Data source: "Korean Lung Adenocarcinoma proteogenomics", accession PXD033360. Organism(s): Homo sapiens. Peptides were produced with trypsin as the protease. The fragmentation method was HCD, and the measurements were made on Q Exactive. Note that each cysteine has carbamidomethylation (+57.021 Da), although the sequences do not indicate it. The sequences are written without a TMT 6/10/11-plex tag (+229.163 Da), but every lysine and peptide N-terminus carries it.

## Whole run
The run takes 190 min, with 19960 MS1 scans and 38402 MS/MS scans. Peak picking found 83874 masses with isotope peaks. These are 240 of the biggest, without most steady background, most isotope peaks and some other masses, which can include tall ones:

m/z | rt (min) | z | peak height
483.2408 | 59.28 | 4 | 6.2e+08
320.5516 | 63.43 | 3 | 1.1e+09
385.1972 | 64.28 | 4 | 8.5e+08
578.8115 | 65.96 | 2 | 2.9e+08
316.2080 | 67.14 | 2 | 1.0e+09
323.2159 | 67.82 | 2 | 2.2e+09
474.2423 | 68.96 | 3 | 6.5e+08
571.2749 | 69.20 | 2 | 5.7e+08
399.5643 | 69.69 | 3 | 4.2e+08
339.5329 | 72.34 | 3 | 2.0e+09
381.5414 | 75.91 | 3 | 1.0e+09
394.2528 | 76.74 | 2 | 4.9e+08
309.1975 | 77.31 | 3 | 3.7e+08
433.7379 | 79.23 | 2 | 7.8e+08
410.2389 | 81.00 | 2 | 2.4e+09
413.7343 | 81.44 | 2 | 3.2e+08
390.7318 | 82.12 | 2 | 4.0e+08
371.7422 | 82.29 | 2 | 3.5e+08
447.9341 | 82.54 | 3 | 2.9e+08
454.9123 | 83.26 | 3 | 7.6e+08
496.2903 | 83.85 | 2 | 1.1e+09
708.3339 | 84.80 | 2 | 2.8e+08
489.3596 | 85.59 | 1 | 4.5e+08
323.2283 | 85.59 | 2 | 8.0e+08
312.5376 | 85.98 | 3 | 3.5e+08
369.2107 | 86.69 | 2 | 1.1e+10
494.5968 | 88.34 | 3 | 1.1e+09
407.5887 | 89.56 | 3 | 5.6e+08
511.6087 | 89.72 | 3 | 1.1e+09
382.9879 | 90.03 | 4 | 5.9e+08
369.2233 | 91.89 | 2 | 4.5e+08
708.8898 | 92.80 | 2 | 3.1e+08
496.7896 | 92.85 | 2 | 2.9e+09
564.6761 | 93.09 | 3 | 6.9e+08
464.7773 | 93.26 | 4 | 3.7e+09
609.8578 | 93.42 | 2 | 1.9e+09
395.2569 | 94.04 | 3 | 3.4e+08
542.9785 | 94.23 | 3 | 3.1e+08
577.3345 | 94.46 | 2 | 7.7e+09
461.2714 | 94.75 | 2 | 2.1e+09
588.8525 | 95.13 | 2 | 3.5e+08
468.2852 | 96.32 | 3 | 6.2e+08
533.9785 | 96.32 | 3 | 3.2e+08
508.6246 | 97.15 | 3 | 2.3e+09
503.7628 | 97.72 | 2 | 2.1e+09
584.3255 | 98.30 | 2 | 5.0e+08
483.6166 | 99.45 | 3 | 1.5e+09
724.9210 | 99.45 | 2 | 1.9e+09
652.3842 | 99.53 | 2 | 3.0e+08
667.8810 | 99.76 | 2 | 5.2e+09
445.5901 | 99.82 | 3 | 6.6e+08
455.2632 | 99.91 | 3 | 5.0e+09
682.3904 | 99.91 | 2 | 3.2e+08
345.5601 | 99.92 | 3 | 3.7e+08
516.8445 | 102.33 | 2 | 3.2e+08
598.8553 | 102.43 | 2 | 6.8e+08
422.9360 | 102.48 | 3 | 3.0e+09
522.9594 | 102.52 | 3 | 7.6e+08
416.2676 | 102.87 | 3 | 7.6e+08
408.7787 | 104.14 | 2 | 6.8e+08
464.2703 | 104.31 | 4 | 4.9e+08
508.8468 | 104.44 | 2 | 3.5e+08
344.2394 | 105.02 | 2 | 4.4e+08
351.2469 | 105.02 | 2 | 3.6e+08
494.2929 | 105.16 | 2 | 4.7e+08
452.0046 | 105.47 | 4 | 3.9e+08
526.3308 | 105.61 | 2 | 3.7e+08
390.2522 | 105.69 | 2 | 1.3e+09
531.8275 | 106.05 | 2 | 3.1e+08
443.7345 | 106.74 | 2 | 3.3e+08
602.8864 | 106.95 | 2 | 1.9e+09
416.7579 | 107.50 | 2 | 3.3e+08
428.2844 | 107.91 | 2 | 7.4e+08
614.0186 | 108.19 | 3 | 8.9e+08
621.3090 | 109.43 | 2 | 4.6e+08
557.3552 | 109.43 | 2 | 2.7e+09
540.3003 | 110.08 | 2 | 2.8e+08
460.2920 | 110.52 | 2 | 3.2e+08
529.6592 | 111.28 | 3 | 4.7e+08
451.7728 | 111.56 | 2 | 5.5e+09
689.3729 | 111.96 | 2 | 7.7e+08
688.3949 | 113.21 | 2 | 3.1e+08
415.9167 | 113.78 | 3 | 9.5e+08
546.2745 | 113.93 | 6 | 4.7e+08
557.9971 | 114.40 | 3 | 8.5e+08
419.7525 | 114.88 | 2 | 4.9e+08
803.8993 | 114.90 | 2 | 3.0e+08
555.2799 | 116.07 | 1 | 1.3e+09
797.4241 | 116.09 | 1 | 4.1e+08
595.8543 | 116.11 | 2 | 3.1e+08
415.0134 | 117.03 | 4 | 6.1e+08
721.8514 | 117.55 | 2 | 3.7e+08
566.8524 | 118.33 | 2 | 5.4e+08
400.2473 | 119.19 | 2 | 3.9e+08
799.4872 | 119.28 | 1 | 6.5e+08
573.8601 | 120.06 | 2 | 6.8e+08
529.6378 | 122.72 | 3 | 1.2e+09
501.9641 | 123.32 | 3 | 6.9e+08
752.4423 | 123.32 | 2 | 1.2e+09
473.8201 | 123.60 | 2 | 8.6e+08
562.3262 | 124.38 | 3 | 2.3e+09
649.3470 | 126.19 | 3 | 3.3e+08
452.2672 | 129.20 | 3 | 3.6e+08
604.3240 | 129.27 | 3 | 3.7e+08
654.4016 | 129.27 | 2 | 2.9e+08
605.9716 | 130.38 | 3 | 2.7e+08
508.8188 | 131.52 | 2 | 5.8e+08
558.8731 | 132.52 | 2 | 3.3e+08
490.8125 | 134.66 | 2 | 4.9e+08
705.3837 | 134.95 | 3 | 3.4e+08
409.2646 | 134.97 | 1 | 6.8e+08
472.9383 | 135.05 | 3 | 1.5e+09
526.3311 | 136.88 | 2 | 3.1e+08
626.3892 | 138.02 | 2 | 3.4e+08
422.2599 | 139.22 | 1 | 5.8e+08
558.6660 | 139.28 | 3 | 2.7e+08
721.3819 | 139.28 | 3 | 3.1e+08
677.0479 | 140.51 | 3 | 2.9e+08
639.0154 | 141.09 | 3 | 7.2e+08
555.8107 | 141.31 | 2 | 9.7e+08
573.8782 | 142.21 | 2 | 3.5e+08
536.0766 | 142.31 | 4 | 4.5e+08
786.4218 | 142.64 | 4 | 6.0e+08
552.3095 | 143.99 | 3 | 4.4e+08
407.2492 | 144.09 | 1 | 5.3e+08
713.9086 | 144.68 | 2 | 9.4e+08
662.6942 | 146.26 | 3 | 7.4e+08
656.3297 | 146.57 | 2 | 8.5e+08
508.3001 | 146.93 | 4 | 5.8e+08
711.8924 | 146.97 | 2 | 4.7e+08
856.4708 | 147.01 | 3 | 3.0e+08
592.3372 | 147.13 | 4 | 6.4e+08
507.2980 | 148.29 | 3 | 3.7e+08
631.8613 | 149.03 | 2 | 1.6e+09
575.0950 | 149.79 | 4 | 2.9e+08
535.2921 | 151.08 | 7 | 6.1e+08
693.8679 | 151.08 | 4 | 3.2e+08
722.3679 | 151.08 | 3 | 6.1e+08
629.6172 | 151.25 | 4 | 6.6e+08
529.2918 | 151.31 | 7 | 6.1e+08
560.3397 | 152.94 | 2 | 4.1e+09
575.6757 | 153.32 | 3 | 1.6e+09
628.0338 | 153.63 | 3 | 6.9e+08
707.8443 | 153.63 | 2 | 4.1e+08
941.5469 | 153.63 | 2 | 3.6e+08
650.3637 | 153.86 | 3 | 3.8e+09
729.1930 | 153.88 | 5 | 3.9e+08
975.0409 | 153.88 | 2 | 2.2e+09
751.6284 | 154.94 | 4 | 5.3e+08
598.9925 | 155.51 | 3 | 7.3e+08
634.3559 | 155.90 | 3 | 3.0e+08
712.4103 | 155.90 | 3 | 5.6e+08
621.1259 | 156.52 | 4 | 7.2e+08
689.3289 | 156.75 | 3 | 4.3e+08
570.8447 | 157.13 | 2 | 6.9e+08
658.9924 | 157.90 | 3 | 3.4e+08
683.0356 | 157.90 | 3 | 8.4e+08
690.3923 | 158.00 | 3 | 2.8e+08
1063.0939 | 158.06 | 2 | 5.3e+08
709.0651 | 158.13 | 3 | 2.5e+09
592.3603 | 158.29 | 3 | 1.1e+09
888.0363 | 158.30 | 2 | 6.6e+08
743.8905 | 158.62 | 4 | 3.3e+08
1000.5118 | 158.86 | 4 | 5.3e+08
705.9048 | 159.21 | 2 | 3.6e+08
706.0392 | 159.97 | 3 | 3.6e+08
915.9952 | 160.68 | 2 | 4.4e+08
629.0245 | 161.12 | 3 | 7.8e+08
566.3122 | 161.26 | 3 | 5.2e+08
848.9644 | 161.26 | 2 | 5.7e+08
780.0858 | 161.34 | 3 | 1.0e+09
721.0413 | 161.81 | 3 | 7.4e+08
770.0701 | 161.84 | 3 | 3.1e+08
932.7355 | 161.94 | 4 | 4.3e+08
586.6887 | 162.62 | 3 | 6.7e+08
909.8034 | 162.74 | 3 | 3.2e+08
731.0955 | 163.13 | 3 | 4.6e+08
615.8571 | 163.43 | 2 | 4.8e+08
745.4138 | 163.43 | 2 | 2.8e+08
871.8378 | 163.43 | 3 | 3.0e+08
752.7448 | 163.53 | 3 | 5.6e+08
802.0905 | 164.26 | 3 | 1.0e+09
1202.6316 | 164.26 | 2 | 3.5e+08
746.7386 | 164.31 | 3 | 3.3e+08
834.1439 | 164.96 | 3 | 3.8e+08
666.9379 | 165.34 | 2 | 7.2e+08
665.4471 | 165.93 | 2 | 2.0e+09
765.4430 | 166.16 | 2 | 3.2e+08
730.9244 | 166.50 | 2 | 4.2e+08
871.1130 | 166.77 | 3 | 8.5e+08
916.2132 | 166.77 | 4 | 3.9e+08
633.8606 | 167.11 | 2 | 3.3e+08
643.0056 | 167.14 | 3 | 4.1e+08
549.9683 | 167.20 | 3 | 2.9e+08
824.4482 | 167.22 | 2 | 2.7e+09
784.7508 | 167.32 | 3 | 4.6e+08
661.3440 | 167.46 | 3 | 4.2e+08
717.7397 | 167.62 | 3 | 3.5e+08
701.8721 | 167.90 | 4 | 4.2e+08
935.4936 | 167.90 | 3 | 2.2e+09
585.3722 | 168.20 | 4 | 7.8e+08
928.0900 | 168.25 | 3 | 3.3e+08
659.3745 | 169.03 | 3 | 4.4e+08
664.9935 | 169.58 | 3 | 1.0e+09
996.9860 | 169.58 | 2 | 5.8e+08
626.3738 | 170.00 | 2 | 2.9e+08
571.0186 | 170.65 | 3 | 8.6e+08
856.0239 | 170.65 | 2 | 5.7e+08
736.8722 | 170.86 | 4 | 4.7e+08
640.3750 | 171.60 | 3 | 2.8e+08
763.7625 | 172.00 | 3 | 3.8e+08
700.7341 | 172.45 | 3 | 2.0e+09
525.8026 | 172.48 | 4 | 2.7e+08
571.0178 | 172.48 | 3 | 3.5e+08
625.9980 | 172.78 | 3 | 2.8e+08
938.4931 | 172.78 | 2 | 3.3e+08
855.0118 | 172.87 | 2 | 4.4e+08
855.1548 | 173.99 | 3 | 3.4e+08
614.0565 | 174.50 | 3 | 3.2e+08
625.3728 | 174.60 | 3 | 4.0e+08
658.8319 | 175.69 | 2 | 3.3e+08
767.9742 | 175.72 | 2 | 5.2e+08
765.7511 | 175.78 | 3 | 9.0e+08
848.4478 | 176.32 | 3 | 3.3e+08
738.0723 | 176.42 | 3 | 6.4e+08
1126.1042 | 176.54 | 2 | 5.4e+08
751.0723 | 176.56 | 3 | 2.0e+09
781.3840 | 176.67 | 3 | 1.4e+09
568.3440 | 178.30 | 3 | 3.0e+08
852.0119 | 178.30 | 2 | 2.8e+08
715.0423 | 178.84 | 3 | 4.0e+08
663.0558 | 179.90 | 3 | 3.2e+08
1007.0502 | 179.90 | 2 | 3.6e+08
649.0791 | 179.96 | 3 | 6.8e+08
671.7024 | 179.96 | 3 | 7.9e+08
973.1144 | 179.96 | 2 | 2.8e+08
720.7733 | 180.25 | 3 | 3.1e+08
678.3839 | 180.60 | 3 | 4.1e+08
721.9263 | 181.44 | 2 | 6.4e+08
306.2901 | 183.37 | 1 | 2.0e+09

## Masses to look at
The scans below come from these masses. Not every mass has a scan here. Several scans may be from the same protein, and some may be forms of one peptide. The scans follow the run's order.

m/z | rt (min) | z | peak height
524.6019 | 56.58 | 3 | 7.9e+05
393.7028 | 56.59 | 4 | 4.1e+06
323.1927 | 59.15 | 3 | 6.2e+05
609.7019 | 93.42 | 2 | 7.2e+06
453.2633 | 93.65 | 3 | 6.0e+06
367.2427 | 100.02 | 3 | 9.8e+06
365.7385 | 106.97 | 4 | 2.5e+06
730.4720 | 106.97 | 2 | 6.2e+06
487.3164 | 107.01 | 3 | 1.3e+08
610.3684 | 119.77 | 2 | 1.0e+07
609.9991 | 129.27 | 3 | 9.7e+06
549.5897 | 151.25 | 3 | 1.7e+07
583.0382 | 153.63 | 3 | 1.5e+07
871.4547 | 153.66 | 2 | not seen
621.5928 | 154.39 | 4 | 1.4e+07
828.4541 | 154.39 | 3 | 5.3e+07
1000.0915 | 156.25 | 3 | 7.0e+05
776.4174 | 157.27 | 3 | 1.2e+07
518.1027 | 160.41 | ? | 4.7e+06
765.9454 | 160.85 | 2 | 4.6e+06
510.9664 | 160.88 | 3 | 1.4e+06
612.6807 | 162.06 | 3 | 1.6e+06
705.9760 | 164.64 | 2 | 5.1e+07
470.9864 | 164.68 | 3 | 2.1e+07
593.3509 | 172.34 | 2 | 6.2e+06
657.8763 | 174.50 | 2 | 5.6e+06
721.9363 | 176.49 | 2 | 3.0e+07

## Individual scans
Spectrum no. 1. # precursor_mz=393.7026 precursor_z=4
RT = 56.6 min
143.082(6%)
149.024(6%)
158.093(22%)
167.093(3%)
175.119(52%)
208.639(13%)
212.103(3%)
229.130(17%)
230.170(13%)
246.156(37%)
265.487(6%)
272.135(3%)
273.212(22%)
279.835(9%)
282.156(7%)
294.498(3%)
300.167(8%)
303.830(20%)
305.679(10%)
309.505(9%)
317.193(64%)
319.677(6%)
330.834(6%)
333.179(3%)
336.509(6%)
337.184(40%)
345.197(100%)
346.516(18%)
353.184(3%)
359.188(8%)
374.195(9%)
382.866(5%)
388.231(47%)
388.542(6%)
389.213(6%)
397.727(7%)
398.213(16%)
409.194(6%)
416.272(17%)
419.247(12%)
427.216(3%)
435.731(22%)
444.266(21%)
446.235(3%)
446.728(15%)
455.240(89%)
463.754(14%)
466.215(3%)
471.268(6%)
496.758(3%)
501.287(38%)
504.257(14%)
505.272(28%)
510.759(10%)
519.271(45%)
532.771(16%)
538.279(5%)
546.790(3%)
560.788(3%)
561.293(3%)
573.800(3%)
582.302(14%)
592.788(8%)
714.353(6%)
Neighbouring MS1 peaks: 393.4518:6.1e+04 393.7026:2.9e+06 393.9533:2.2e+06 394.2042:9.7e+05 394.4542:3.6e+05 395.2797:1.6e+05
Peaks accounted for: {"y1 +R": 175.119, "y2 +A": 246.156, "y3 +A": 317.193, "y4 +A": 388.231, "b1 +D": 345.197, "b2 +V": 444.266, "b3 +G": 501.287, "b4^2+ +H": 319.677, "b5^2+ +R": 397.727, "b5^3+": 265.487, "b6^2+ +D": 455.240, "b6^3+": 303.830, "b7^2+ +Q": 519.271, "b7^3+": 346.516, "b8^2+ +M[Oxidation]": 592.788, "y1-17": 158.093, "y2-17": 229.130, "y3-17": 300.167, "y5-64": 471.268, "y7-64": 714.353, "b5-17^2+": 389.213, "b6-18^2+": 446.235, "b6-17^2+": 446.728, "b7-17^2+": 510.759, "a2": 416.272, "int. AA": 143.082, "int. RD": 272.135, "int. HRD": 409.194, "int. GHRD": 466.215, "tag ion": 230.170}
Call: DVGHRDQM[Oxidation]AAAR
Confidence: near certain
Alternatives: none close

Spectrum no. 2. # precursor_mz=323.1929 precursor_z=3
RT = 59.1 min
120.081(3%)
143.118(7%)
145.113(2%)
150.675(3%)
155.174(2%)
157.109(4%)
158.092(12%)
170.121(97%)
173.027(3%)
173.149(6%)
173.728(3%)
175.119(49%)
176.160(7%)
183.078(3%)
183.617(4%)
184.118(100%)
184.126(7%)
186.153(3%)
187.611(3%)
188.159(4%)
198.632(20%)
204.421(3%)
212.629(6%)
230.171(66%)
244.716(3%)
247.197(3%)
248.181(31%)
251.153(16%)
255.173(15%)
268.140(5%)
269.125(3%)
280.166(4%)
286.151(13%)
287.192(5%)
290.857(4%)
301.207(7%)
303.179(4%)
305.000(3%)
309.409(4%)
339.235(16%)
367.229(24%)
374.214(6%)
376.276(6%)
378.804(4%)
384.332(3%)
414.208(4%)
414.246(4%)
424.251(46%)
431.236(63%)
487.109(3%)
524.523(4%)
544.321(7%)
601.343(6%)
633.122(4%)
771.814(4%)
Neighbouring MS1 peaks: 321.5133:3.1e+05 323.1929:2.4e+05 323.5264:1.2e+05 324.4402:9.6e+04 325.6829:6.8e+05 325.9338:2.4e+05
Peaks accounted for: {"y1 +R": 175.119, "y2 +Q": 303.179, "y3 +A": 374.214, "y3^2+": 187.611, "y4 +G": 431.236, "y5 +L": 544.321, "y6 +G": 601.343, "b1 +H": 367.229, "b1^2+": 184.118, "b2 +G": 424.251, "b2^2+": 212.629, "y1-18": 157.109, "y1-17": 158.092, "y2-17": 286.151, "y4-17": 414.208, "a1": 339.235, "tag ion": 230.171}
Call: HGLGAQR
Confidence: near certain
Alternatives: none close

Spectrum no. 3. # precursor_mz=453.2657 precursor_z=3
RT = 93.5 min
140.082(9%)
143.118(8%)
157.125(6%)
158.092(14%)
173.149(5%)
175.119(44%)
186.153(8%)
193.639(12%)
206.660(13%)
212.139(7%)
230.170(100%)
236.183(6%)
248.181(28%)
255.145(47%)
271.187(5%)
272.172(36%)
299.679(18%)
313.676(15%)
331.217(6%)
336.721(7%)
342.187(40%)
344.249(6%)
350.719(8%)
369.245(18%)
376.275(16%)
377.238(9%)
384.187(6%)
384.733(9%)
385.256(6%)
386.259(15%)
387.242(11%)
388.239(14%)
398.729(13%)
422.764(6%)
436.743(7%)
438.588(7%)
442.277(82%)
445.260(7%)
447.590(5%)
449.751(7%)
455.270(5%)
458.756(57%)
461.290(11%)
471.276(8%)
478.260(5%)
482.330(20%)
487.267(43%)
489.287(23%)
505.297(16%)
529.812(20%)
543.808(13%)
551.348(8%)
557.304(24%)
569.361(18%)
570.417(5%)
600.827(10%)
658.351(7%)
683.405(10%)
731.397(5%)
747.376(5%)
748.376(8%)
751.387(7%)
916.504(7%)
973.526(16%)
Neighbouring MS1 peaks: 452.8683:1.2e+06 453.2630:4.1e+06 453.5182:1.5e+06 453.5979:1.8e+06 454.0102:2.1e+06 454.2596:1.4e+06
Peaks accounted for: {"y1 +R": 175.119, "y2 +P": 272.172, "y3 +L": 385.256, "y4 +G": 442.277, "y5 +D": 557.304, "y6 +T": 658.351, "b1^2+ +R": 193.639, "b4^2+ +LSN": 350.719, "b6 +TD": 916.504, "b6^2+": 458.756, "b7 +G": 973.526, "b7^2+": 487.267, "b8^2+ +L": 543.808, "y1-17": 158.092, "y2-17": 255.145, "b2-17": 482.330, "b3-17": 569.361, "b4-17": 683.405, "b6-18^2+": 449.751, "b7-18^2+": 478.260, "p-17^3+": 447.590, "tag ion": 230.170}
Call: RLSNTDGLPR
Confidence: very likely
Alternatives: none close

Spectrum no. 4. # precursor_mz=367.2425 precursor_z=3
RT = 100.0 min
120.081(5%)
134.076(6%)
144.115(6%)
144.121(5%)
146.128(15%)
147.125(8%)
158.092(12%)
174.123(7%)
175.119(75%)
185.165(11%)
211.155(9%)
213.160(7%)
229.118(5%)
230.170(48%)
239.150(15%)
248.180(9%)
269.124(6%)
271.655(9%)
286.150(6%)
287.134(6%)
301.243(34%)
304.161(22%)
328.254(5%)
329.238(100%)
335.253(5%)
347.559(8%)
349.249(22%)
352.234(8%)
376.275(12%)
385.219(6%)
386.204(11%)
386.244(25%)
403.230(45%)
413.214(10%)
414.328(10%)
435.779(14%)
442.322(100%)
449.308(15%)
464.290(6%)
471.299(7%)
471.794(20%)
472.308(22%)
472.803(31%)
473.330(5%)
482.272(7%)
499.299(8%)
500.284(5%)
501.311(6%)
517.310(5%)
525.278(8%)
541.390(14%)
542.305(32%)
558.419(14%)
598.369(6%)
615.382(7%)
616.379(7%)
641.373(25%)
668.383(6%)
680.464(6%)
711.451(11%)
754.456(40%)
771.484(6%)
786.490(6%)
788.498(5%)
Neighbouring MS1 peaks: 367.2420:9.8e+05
Peaks accounted for: {"y1 +R": 175.119, "y2 +E": 304.161, "y3 +V": 403.230, "y6 +LVR": 771.484, "y6^2+": 386.244, "b1 +V": 329.238, "b2 +L": 442.322, "b3 +V": 541.390, "b4^2+ +R": 349.249, "y1-17": 158.092, "y2-18": 286.150, "y2-17": 287.134, "y3-18": 385.219, "y3-17": 386.204, "y4-17": 542.305, "y4-17^2+": 271.655, "y5-17": 641.373, "y6-17": 754.456, "b4-17": 680.464, "a1": 301.243, "a2": 414.328, "int. LV-28": 185.165, "int. LV": 213.160, "int. VE": 229.118, "tag ion": 230.170}
Call: VLVRVER
Confidence: near certain
Alternatives: none close

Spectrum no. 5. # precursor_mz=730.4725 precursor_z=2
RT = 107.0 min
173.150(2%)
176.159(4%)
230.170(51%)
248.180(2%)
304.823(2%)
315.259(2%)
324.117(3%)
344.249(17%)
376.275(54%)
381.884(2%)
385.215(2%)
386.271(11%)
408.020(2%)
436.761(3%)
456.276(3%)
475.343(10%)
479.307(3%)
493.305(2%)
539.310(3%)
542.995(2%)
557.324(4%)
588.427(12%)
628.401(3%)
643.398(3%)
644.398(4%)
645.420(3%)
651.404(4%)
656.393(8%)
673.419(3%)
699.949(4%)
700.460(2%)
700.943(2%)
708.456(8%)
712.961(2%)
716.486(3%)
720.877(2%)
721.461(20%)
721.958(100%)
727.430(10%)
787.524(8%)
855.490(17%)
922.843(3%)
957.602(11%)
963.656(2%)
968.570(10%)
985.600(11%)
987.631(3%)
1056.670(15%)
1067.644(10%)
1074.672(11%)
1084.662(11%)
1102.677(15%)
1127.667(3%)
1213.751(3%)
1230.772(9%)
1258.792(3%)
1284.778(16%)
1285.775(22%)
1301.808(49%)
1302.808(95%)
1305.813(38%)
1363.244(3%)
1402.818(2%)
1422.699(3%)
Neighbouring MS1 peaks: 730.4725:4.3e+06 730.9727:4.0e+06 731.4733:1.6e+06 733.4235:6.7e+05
Peaks accounted for: {"y1 +K": 376.275, "y2 +V": 475.343, "y3 +L": 588.427, "y4 +Q": 716.486, "y5 +A": 787.524, "y7 +TV": 987.631, "y8 +S": 1074.672, "b1 +R": 386.271, "b4 +STV": 673.419, "b6^2+ +AQ": 436.761, "b7 +L": 985.600, "b7^2+": 493.305, "b8 +V": 1084.662, "y8-18": 1056.670, "b2-17": 456.276, "b3-17": 557.324, "b4-17": 656.393, "b5-17": 727.430, "b6-17": 855.490, "b7-17": 968.570, "b8-17": 1067.644, "a4": 645.420, "a7": 957.602, "p-18^2+": 721.461, "p-17^2+": 721.958, "tag ion": 230.170}
Call: RSTVAQLVK
Confidence: near certain
Alternatives: none close

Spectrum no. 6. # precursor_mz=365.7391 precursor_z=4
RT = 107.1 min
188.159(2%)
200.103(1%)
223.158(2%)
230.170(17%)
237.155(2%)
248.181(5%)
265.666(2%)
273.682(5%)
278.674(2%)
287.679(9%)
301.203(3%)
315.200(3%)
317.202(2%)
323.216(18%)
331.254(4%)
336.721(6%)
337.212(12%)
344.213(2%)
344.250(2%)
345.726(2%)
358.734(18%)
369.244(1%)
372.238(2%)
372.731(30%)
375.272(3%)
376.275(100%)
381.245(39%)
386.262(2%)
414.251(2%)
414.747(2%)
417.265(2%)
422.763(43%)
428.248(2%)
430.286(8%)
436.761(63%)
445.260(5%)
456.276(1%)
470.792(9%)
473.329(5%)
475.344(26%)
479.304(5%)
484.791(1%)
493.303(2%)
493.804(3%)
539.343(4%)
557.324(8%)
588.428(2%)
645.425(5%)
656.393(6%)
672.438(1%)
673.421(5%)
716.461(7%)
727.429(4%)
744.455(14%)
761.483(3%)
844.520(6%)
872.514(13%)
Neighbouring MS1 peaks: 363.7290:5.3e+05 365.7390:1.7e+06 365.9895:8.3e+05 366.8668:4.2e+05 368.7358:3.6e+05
The same neutral mass as scan 5, in a different charge state and at about the same time. Shared peaks include that scan's b4, b6^2+, b7^2+, y1, y2 and y3.
Peaks accounted for: {"y1 +K": 376.275, "y2 +V": 475.344, "y3 +L": 588.428, "b2^2+ +RS": 237.155, "b3^2+ +T": 287.679, "b4 +V": 673.421, "b4^2+": 337.212, "b5 +A": 744.455, "b5^2+": 372.731, "b6 +Q": 872.514, "b6^2+": 436.761, "b7^2+ +L": 493.303, "b2-17": 456.276, "b3-17": 557.324, "b3-18^2+": 278.674, "b4-17": 656.393, "b5-17": 727.429, "b6-17^2+": 428.248, "b7-17^2+": 484.791, "a4": 645.425, "a5": 716.461, "a6": 844.520, "int. AQ": 200.103, "tag ion": 230.170, "b7^2+ iso1": 493.804}
Call: RSTVAQLVK
Confidence: near certain
Alternatives: none close

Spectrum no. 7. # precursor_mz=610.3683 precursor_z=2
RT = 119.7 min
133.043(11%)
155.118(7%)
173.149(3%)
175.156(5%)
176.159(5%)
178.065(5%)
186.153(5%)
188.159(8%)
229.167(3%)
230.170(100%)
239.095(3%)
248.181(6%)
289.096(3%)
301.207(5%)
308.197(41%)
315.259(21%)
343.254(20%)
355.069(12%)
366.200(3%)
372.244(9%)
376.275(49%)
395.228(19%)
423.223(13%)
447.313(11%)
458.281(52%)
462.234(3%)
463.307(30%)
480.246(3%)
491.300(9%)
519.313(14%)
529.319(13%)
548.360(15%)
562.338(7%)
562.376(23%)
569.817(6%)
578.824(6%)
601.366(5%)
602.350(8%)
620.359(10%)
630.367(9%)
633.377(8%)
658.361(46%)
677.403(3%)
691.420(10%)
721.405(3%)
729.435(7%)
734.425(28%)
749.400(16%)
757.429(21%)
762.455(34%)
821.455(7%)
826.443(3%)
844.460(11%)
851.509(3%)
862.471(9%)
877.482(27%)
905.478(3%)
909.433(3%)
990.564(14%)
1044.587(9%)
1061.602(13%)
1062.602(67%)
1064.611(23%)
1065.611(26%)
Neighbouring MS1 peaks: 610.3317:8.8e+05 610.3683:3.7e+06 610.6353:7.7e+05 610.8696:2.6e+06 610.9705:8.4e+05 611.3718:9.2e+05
Peaks accounted for: {"y1 +K": 376.275, "y2 +S": 463.307, "y3 +V": 562.376, "y4 +E": 691.420, "y5 +A": 762.455, "y6 +D": 877.482, "b1 +L": 343.254, "b2 +D": 458.281, "b3 +A": 529.319, "b4 +E": 658.361, "b5 +V": 757.429, "b6 +S": 844.460, "b6-18": 826.443, "a1": 315.259, "a4": 630.367, "a5": 729.435, "p-18^2+": 601.366, "tag ion": 230.170}
Call: LDAEVSK
Confidence: near certain
Alternatives: none close

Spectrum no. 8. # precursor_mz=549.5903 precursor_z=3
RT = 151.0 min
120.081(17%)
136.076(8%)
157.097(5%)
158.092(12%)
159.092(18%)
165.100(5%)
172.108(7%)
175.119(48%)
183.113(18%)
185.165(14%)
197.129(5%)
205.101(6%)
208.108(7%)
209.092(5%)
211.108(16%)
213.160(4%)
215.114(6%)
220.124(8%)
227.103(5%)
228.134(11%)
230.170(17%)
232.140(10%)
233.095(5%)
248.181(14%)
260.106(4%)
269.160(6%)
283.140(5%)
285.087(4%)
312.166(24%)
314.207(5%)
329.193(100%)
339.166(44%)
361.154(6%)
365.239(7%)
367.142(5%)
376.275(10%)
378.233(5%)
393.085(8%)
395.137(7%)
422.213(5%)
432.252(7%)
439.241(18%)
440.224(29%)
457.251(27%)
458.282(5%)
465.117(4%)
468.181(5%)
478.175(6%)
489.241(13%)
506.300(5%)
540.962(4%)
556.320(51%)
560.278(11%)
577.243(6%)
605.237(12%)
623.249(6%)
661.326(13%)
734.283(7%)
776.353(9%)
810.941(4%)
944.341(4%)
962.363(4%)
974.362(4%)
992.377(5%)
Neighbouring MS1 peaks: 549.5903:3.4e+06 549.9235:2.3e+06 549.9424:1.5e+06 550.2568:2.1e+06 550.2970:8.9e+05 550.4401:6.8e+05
Peaks accounted for: none
Call: unassigned

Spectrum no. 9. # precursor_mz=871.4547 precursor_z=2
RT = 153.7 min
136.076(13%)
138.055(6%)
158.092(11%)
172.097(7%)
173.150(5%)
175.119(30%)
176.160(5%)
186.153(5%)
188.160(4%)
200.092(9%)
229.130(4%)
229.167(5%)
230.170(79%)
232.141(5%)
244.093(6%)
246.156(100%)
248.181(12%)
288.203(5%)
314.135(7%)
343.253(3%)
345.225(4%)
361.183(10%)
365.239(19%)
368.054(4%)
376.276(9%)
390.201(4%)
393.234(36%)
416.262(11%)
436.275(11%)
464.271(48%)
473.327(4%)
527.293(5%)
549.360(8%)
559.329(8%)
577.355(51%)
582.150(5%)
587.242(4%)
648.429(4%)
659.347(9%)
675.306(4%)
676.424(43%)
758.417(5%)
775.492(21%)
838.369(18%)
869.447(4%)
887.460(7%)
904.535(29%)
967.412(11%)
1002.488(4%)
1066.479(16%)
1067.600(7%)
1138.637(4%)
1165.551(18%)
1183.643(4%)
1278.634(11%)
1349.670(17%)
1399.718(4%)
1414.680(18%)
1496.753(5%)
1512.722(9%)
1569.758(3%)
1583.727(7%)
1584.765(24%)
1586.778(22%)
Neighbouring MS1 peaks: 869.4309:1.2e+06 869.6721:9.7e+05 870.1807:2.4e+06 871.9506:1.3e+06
Peaks accounted for: {"y1 +R": 175.119, "y2 +A": 246.156, "y3 +D": 361.183, "y6 +ANE": 675.306, "y7 +Y": 838.369, "y8 +E": 967.412, "y9 +V": 1066.479, "y10 +V": 1165.551, "y11 +L": 1278.634, "y12 +A": 1349.670, "b1 +Y": 393.234, "b2 +A": 464.271, "b3 +L": 577.355, "b4 +V": 676.424, "b5 +V": 775.492, "b6 +E": 904.535, "b7 +Y": 1067.600, "b8 +A": 1138.637, "b11 +NED": 1496.753, "y1-17": 158.092, "y2-17": 229.130, "y5-17": 587.242, "a1": 365.239, "a2": 436.275, "a3": 549.360, "a4": 648.429, "int. NE": 244.093, "immonium Y": 136.076, "tag ion": 230.170}
Call: YALVVEYANEDAR
Confidence: near certain
Alternatives: none close

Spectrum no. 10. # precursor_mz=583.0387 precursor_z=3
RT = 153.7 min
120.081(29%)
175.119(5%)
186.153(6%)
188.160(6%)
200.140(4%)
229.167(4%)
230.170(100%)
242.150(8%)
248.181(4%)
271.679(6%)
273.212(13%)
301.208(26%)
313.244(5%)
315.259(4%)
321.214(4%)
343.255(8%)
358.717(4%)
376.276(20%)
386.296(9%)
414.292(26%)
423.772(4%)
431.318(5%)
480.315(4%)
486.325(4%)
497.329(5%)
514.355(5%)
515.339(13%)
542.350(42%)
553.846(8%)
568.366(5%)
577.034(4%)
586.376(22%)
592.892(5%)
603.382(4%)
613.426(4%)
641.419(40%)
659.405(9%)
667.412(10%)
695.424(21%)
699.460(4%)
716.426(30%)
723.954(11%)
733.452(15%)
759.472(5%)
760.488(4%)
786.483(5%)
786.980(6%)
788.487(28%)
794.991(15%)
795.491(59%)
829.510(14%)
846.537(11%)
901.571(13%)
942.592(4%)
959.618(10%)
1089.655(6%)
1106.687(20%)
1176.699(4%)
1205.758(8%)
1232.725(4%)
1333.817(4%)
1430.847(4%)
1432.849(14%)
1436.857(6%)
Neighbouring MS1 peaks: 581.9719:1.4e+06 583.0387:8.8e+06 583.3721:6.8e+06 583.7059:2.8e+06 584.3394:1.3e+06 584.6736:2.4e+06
Peaks accounted for: {"y1 +K": 376.276, "y5": 733.452, "y6 +L": 846.537, "y6^2+": 423.772, "y7 +L": 959.618, "y7^2+": 480.315, "y8 +F": 1106.687, "y8^2+": 553.846, "y9 +V": 1205.758, "y9^2+": 603.382, "y10 +Q": 1333.817, "y10^2+": 667.412, "y11^2+ +I": 723.954, "b1 +A": 301.208, "b2 +I": 414.292, "b3 +Q": 542.350, "b4 +V": 641.419, "b5 +F": 788.487, "b6 +L": 901.571, "y4-17": 659.405, "y5-17": 716.426, "y5-17^2+": 358.717, "y6-17": 829.510, "y7-17": 942.592, "y8-17": 1089.655, "a1": 273.212, "a2": 386.296, "a3": 514.355, "a4": 613.426, "a5": 760.488, "p-18^3+": 577.034, "int. IQ": 242.150, "immonium F": 120.081, "tag ion": 230.170}
Call: AIQVFLLGGSRK
Confidence: near certain
Alternatives: none close

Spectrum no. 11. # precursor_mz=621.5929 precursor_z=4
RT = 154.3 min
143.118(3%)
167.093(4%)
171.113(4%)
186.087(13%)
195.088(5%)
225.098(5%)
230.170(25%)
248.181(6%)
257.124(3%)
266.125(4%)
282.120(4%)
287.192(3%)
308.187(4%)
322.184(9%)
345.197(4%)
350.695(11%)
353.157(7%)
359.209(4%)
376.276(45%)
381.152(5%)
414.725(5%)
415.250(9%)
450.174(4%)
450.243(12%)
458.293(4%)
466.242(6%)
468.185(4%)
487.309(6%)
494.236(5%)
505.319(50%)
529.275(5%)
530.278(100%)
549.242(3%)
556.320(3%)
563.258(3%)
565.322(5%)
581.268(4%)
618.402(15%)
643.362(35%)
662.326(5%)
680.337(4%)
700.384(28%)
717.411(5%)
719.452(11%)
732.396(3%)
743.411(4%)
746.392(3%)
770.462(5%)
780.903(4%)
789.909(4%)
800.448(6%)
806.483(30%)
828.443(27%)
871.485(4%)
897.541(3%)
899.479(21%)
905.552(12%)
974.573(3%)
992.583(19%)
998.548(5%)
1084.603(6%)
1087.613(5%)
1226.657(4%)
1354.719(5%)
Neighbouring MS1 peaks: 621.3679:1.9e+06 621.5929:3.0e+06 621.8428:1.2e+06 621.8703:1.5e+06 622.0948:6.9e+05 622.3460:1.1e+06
Peaks accounted for: {"y1 +K": 376.276, "y2 +E": 505.319, "y3 +L": 618.402, "y4 +T": 719.452, "y5 +S": 806.483, "y6 +V": 905.552, "y7 +S": 992.583, "y8^2+ +H": 565.322, "y12^2+": 743.411, "b1 +G": 287.192, "b2 +Q": 415.250, "b3 +D": 530.278, "b4 +L": 643.362, "b5 +G": 700.384, "b6 +Q": 828.443, "b7 +A": 899.479, "b8 +V": 998.548, "b10 +LD": 1226.657, "b12 +AG": 1354.719, "b13^2+ +H": 746.392, "b14^2+ +S": 789.909, "y2-18": 487.309, "y7-18": 974.573, "y8-18^2+": 556.320, "b14-18^2+": 780.903, "a6": 800.448, "a7": 871.485, "int. LG-28": 143.118, "int. GH-28": 167.093, "int. LG": 171.113, "int. GQ": 186.087, "int. GH": 195.088, "int. HS": 225.098, "int. GQA": 257.124, "int. AGH": 266.125, "int. GHS": 282.120, "int. AGHS": 353.157, "int. DAGH": 381.152, "tag ion": 230.170}
Call: GQDLGQAVLDAGHSVSTLEK
Confidence: near certain
Alternatives: none close

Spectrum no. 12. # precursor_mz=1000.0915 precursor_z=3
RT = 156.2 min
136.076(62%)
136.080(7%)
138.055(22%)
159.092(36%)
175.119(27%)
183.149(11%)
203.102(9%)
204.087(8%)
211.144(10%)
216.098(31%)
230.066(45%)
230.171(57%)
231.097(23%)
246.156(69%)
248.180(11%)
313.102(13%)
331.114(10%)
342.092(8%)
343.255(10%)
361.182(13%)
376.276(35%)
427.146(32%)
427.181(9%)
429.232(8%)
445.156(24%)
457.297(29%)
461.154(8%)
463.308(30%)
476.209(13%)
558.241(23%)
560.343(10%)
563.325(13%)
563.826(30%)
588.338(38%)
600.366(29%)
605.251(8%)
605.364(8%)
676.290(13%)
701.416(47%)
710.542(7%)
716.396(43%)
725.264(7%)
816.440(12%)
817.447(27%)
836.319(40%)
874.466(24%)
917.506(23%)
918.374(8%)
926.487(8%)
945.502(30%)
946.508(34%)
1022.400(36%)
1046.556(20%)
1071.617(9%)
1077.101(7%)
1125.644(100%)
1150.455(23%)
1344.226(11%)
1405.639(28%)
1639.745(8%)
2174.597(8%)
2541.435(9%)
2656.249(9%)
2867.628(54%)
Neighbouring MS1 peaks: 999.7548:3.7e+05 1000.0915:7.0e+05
Peaks accounted for: {"y1 +R": 175.119, "y2 +A": 246.156, "y3 +D": 361.182, "y4 +D": 476.209, "y5 +E": 605.251, "y6 +A": 676.290, "y7 +C": 836.319, "y8 +W": 1022.400, "y10 +GA": 1150.455, "b1 +L": 343.255, "b2 +N": 457.297, "b3 +M": 588.338, "b4 +Q": 716.396, "b5 +T": 817.447, "b6 +G": 874.466, "b7 +A": 945.502, "b8 +T": 1046.556, "b11 +EDD": 1405.639, "a3": 560.343, "a7": 917.506, "int. TE-28": 203.102, "int. TE": 231.097, "int. TEDD": 461.154, "immonium Y": 136.076, "immonium W": 159.092, "tag ion": 230.171, "b7 iso1": 946.508}
Call: LNMQTGATEDDYYDGAWCAEDDAR with an M+2 precursor
Confidence: near certain
Alternatives: none close

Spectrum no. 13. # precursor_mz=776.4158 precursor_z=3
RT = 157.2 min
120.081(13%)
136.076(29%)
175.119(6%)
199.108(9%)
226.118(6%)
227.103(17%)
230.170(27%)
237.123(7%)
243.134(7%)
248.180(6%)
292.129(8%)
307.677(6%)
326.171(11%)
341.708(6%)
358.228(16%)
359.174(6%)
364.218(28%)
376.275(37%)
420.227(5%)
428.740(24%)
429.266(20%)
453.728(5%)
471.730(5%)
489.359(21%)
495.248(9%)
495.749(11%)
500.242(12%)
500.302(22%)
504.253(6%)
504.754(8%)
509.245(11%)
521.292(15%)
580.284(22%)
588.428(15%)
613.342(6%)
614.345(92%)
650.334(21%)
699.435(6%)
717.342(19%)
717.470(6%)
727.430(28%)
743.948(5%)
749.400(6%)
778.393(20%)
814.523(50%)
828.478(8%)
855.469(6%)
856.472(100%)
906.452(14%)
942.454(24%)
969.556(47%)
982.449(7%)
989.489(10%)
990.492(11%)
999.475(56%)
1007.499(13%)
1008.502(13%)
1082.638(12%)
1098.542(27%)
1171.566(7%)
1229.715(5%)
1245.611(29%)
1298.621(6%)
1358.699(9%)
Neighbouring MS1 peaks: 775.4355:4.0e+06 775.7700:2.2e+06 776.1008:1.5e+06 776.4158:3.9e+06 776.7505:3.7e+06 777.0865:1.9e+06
Peaks accounted for: {"y1 +R": 175.119, "y4 +GNY": 509.245, "y5 +A": 580.284, "y6 +H": 717.342, "y6^2+": 359.174, "y8 +PQ": 942.454, "y8^2+": 471.730, "y9 +G": 999.475, "y9^2+": 500.242, "y10 +V": 1098.542, "y11 +F": 1245.611, "y12 +I": 1358.699, "b2 +GA": 358.228, "b3 +A": 429.266, "b4 +A": 500.302, "b5 +N": 614.345, "b6 +L": 727.430, "b7 +E": 856.472, "b8 +L": 969.556, "b9 +I": 1082.638, "b10 +F": 1229.715, "y9-17": 982.449, "a6": 699.435, "a7": 828.478, "int. PQ": 226.118, "int. LE": 243.134, "immonium F": 120.081, "immonium Y": 136.076, "tag ion": 230.170}
Call: GAAANLELIFVGPQHAGNYR
Confidence: very likely
Alternatives: none close

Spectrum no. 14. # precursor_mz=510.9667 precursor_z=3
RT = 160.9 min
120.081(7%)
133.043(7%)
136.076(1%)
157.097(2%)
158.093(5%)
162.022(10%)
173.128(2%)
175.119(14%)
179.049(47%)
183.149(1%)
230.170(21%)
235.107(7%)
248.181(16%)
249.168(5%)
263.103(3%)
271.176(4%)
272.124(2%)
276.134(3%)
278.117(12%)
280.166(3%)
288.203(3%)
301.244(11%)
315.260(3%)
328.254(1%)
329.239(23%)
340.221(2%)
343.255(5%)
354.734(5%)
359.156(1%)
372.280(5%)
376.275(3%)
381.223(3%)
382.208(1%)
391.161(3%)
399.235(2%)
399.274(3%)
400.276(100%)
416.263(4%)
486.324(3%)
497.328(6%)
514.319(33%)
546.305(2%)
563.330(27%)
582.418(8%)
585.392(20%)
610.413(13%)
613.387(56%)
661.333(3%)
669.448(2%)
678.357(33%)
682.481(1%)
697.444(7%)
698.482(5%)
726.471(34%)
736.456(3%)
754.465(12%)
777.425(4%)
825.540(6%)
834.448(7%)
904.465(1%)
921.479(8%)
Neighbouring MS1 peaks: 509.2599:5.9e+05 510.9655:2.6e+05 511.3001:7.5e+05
Peaks accounted for: {"y1 +R": 175.119, "y2 +L": 288.203, "y3 +Q": 416.263, "y4 +F": 563.330, "y5 +D": 678.357, "y6 +V": 777.425, "y7 +G": 834.448, "y8 +S": 921.479, "b1 +V": 329.239, "b2 +A": 400.276, "b3 +P": 497.328, "b4 +L": 610.413, "b5 +S": 697.444, "b6 +G": 754.465, "y1-17": 158.093, "y2-17": 271.176, "y3-17": 399.235, "y4-17": 546.305, "y5-17": 661.333, "b6-18": 736.456, "a1": 301.244, "a2": 372.280, "a4": 582.418, "a5": 669.448, "a6": 726.471, "int. GV": 157.097, "int. DF-28": 235.107, "int. DF": 263.103, "int. GVD": 272.124, "int. FQ": 276.134, "int. SGVD": 359.156, "int. DFQ": 391.161, "immonium F": 120.081, "tag ion": 230.170}
Call: VAPLSGVDFQLR
Confidence: near certain
Alternatives: none close

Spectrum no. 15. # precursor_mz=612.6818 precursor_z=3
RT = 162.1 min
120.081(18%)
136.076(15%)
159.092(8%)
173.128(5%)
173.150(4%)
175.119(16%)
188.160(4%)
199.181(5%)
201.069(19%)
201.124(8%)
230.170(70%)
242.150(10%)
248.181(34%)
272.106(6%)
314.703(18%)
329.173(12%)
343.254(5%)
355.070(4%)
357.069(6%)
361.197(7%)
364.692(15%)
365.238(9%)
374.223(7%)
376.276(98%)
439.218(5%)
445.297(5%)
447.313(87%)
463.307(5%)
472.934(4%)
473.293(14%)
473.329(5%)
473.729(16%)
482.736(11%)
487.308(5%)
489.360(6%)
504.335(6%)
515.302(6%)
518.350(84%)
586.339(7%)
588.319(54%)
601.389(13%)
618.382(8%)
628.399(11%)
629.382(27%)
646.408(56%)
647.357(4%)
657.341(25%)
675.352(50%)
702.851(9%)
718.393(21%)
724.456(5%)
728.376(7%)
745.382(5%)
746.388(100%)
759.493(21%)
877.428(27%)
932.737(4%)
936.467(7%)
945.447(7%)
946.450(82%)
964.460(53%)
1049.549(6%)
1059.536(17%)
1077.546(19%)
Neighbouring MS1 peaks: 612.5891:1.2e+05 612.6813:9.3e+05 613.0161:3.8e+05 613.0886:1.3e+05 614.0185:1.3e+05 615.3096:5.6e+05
Peaks accounted for: {"y1 +K": 376.276, "y2 +A": 447.313, "y3 +A": 518.350, "y4 +Q": 646.408, "y5 +I": 759.493, "b2 +SG": 374.223, "b3 +V": 473.293, "b4 +D": 588.319, "b5 +S": 675.352, "b6 +A": 746.388, "b7 +M": 877.428, "b8 +S": 964.460, "b9 +L": 1077.546, "y4-18": 628.399, "y4-17": 629.382, "b5-18": 657.341, "b6-18": 728.376, "b8-18": 946.450, "b9-18": 1059.536, "a3": 445.297, "a5": 647.357, "a6": 718.393, "a8": 936.467, "a9": 1049.549, "int. SL-28": 173.128, "int. SL": 201.124, "int. IQ": 242.150, "tag ion": 230.170}
Call: SGVDSAMSLIQAAK
Confidence: near certain
Alternatives: none close

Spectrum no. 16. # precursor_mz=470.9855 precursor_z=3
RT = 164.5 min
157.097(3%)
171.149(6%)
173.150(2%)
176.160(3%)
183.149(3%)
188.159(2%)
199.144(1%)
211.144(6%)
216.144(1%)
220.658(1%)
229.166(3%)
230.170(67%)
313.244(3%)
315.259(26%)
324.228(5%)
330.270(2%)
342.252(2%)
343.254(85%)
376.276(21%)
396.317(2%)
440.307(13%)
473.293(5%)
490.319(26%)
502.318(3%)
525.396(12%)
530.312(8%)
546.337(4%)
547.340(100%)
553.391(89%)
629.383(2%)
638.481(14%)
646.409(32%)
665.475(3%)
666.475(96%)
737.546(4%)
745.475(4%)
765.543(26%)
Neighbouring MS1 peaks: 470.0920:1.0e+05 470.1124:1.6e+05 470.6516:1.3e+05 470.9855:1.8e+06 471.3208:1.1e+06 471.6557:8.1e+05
Peaks accounted for: {"y1 +K": 376.276, "y2 +N": 490.319, "y3 +G": 547.340, "y4 +V": 646.409, "y5 +V": 745.475, "b1 +I": 343.254, "b2 +P": 440.307, "b3 +L": 553.391, "b4 +L": 666.475, "b5 +V": 765.543, "y2-17": 473.293, "y3-17": 530.312, "y4-17": 629.383, "a1": 315.259, "a3": 525.396, "a4": 638.481, "a5": 737.546, "int. VG": 157.097, "int. VV-28": 171.149, "int. PL-28": 183.149, "int. VV": 199.144, "int. PL": 211.144, "int. PLL": 324.228, "tag ion": 230.170}
Call: IPLLVVGNK
Confidence: near certain
Alternatives: none close

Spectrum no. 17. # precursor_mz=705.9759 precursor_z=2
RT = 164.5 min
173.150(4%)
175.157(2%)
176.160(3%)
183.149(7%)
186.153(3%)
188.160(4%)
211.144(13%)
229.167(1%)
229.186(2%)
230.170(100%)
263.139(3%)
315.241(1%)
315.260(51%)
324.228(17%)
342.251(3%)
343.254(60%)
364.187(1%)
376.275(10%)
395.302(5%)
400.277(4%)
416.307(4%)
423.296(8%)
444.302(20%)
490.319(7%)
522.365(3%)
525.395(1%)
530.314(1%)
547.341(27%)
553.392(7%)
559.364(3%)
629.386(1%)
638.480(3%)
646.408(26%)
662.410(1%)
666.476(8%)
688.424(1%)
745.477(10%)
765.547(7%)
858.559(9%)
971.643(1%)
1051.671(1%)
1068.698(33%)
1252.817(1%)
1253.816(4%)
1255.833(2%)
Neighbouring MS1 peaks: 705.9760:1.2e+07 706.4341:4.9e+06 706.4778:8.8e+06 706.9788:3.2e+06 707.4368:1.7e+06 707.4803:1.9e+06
The same neutral mass as scan 16, at another charge and at about the same time. The peaks in common include that scan's b3, b4, b5, y1, y2, y3, y4 and y5.
Peaks accounted for: {"y1 +K": 376.275, "y2 +N": 490.319, "y3 +G": 547.341, "y4 +V": 646.408, "y5 +V": 745.477, "y6 +L": 858.559, "y7 +L": 971.643, "y8 +P": 1068.698, "b1 +I": 343.254, "b3 +PL": 553.392, "b4 +L": 666.476, "b5 +V": 765.547, "y3-17": 530.314, "y4-17": 629.386, "y8-17": 1051.671, "a1": 315.260, "a3": 525.395, "a4": 638.480, "int. PL-28": 183.149, "int. PL": 211.144, "int. PLL": 324.228, "int. PLLV": 423.296, "int. PLLVV": 522.365, "tag ion": 230.170}
Call: IPLLVVGNK
Confidence: near certain
Alternatives: none close

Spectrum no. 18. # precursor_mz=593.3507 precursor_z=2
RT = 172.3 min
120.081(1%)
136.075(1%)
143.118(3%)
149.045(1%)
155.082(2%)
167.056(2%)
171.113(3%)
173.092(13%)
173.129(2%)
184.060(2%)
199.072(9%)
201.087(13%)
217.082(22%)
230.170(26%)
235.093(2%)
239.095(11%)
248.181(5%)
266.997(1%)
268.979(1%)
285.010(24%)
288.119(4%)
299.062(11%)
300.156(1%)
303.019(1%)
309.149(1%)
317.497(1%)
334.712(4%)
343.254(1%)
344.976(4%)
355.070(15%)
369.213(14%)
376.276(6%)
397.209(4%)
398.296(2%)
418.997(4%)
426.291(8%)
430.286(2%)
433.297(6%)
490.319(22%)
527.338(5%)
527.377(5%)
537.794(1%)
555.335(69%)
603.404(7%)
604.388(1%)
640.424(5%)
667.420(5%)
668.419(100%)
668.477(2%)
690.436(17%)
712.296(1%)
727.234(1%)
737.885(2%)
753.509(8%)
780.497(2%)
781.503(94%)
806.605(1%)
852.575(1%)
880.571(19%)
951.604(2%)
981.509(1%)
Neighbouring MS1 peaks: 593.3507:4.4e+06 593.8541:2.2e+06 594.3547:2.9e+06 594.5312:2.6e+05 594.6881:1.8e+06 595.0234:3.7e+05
Peaks accounted for: {"y2 +ES": 235.093, "b2 +PV": 426.291, "b3 +E": 555.335, "b4 +L": 668.419, "b5 +L": 781.503, "b6 +V": 880.571, "b7 +A": 951.604, "y2-18": 217.082, "y3-18": 288.119, "a2": 398.296, "a3": 527.338, "a4": 640.424, "a5": 753.509, "a6": 852.575, "int. VA-28": 143.118, "int. VA": 171.113, "int. AE-28": 173.092, "int. AE": 201.087, "int. VAE": 300.156, "tag ion": 230.170}
Call: PVELLVAES
Confidence: near certain
Alternatives: none close

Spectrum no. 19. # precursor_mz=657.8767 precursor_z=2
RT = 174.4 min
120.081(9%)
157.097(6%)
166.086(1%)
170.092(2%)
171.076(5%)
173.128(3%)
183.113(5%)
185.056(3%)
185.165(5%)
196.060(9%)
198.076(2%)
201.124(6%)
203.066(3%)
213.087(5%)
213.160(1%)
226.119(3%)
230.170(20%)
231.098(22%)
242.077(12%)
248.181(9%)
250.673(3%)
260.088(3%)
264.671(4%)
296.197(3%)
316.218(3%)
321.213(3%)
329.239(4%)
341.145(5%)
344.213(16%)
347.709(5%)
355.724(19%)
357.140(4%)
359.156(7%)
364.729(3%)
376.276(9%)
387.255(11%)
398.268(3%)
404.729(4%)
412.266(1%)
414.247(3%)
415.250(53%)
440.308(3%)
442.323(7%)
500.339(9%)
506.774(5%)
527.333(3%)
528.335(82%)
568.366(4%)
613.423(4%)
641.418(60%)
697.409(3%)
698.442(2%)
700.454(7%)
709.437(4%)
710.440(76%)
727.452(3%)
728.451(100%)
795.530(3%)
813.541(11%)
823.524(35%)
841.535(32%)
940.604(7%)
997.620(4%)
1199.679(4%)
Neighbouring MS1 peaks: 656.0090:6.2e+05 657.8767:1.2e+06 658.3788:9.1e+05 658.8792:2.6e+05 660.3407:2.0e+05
Peaks accounted for: {"y2 +DP": 231.098, "b1 +N": 344.213, "b2 +A": 415.250, "b3 +L": 528.335, "b4 +L": 641.418, "b5 +S": 728.451, "b6 +L": 841.535, "b7 +V": 940.604, "b8 +G": 997.620, "b10 +SD": 1199.679, "y2-18": 213.087, "y4-18": 357.140, "b5-18": 710.440, "b6-18": 823.524, "a1": 316.218, "a2": 387.255, "a3": 500.339, "a4": 613.423, "a5": 700.454, "a6": 813.541, "int. VG": 157.097, "int. LS-28": 173.128, "int. LS-18": 183.113, "int. SD-18": 185.056, "int. LV-28": 185.165, "int. LS": 201.124, "int. SD": 203.066, "int. LV": 213.160, "int. GSD-18": 242.077, "int. GSD": 260.088, "int. VGSD": 359.156, "tag ion": 230.170}
Call: NALLSLVGSDP
Confidence: near certain
Alternatives: none close

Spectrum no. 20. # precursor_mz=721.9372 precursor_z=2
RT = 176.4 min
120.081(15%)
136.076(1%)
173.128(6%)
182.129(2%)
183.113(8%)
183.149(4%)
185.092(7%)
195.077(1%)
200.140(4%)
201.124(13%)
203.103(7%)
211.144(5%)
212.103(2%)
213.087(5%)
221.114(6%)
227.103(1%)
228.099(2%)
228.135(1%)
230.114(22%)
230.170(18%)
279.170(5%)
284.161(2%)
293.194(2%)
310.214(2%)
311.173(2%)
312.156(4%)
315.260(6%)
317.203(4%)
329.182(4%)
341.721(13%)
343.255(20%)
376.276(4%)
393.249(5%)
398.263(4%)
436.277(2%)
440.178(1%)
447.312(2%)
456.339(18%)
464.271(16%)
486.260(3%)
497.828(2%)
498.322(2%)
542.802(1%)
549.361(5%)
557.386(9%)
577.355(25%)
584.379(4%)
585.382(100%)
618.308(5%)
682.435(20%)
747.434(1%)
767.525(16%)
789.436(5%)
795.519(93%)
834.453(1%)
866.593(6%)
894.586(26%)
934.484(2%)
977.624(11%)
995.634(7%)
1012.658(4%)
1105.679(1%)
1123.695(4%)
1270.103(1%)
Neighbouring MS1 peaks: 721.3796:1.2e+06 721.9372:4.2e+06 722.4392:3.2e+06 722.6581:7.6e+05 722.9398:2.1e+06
Peaks accounted for: {"y2 +TT": 221.114, "b1 +L": 343.255, "b2 +L": 456.339, "b3 +E": 585.382, "b4 +P": 682.435, "b5 +L": 795.519, "b6 +V": 894.586, "b7 +T": 995.634, "b8 +Q": 1123.695, "y2-18": 203.103, "b7-18": 977.624, "b8-18": 1105.679, "a1": 315.260, "a3": 557.386, "a5": 767.525, "a6": 866.593, "int. VT-28": 173.128, "int. VT-18": 183.113, "int. PL-28": 183.149, "int. QV-28": 200.140, "int. VT": 201.124, "int. PL": 211.144, "int. TQ-18": 212.103, "int. EP": 227.103, "int. QV": 228.135, "int. TQ": 230.114, "int. PLV": 310.214, "int. VTQ-18": 311.173, "int. VTQ": 329.182, "tag ion": 230.170}
Call: LLEPLVTQVTT
Confidence: near certain
Alternatives: none close

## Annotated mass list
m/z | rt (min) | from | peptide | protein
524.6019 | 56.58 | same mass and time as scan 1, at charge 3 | DVGHRDQM[Oxidation]AAAR | CTNNA1
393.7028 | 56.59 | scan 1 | DVGHRDQM[Oxidation]AAAR | CTNNA1
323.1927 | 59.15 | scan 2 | HGLGAQR | AEBP1
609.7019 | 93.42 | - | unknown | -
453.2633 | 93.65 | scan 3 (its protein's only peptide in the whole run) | RLSNTDGLPR | MAN2C1 (rests on one peptide)
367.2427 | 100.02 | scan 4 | VLVRVER | LAMA5
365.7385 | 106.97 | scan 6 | RSTVAQLVK | ATP5F1A
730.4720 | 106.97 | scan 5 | RSTVAQLVK | ATP5F1A
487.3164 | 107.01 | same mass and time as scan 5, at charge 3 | RSTVAQLVK | ATP5F1A
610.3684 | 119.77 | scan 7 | LDAEVSK | CTNNA1
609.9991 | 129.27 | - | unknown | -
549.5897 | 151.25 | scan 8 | unknown | -
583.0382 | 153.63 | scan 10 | AIQVFLLGGSRK | LAMA5
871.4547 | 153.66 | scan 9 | YALVVEYANEDAR | LAMA5
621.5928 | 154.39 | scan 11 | GQDLGQAVLDAGHSVSTLEK | LAMA5
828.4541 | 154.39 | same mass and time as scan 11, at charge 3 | GQDLGQAVLDAGHSVSTLEK | LAMA5
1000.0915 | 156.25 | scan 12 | LNMQTGATEDDYYDGAWCAEDDAR with an M+2 precursor | AEBP1
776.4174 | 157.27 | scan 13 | GAAANLELIFVGPQHAGNYR | A1BG
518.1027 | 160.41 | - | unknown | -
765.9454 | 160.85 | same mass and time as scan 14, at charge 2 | VAPLSGVDFQLR | A1BG
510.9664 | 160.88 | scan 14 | VAPLSGVDFQLR | A1BG
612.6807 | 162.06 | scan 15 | SGVDSAMSLIQAAK | CTNNA1
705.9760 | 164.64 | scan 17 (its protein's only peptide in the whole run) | IPLLVVGNK | RALB (rests on one peptide)
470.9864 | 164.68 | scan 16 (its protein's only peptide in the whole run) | IPLLVVGNK | RALB (rests on one peptide)
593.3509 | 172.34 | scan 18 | PVELLVAES | A1BG
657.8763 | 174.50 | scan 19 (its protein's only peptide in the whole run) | NALLSLVGSDP | ANXA8 (or a close relative) (rests on one peptide)
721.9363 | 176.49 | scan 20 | LLEPLVTQVTT | CTNNA1 (or a close relative)

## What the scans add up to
- Scans 1, 7, 15 and 20: 4 peptides of Catenin alpha-1 (CTNNA1, P35221). These scans cover residues 28-38, 200-211, 698-704 and 810-823 of its 906 residues. 1 of the peptides could also come from a close relative.
- Scans 2 and 12: 2 peptides of Adipocyte enhancer-binding protein 1 (AEBP1, Q8IUX7). These scans cover residues 408-414 and 417-440 of its 1158 residues.
- Scans 4, 9, 10 and 11: 4 peptides of Laminin subunit alpha-5 (LAMA5, O15230). These scans cover residues 1109-1121, 2669-2688, 3026-3037 and 3039-3045 of its 3695 residues.
- Scans 13, 14 and 18: 3 peptides of Alpha-1B-glycoprotein (A1BG, P04217). These scans cover residues 233-244, 450-469 and 487-495 of its 495 residues.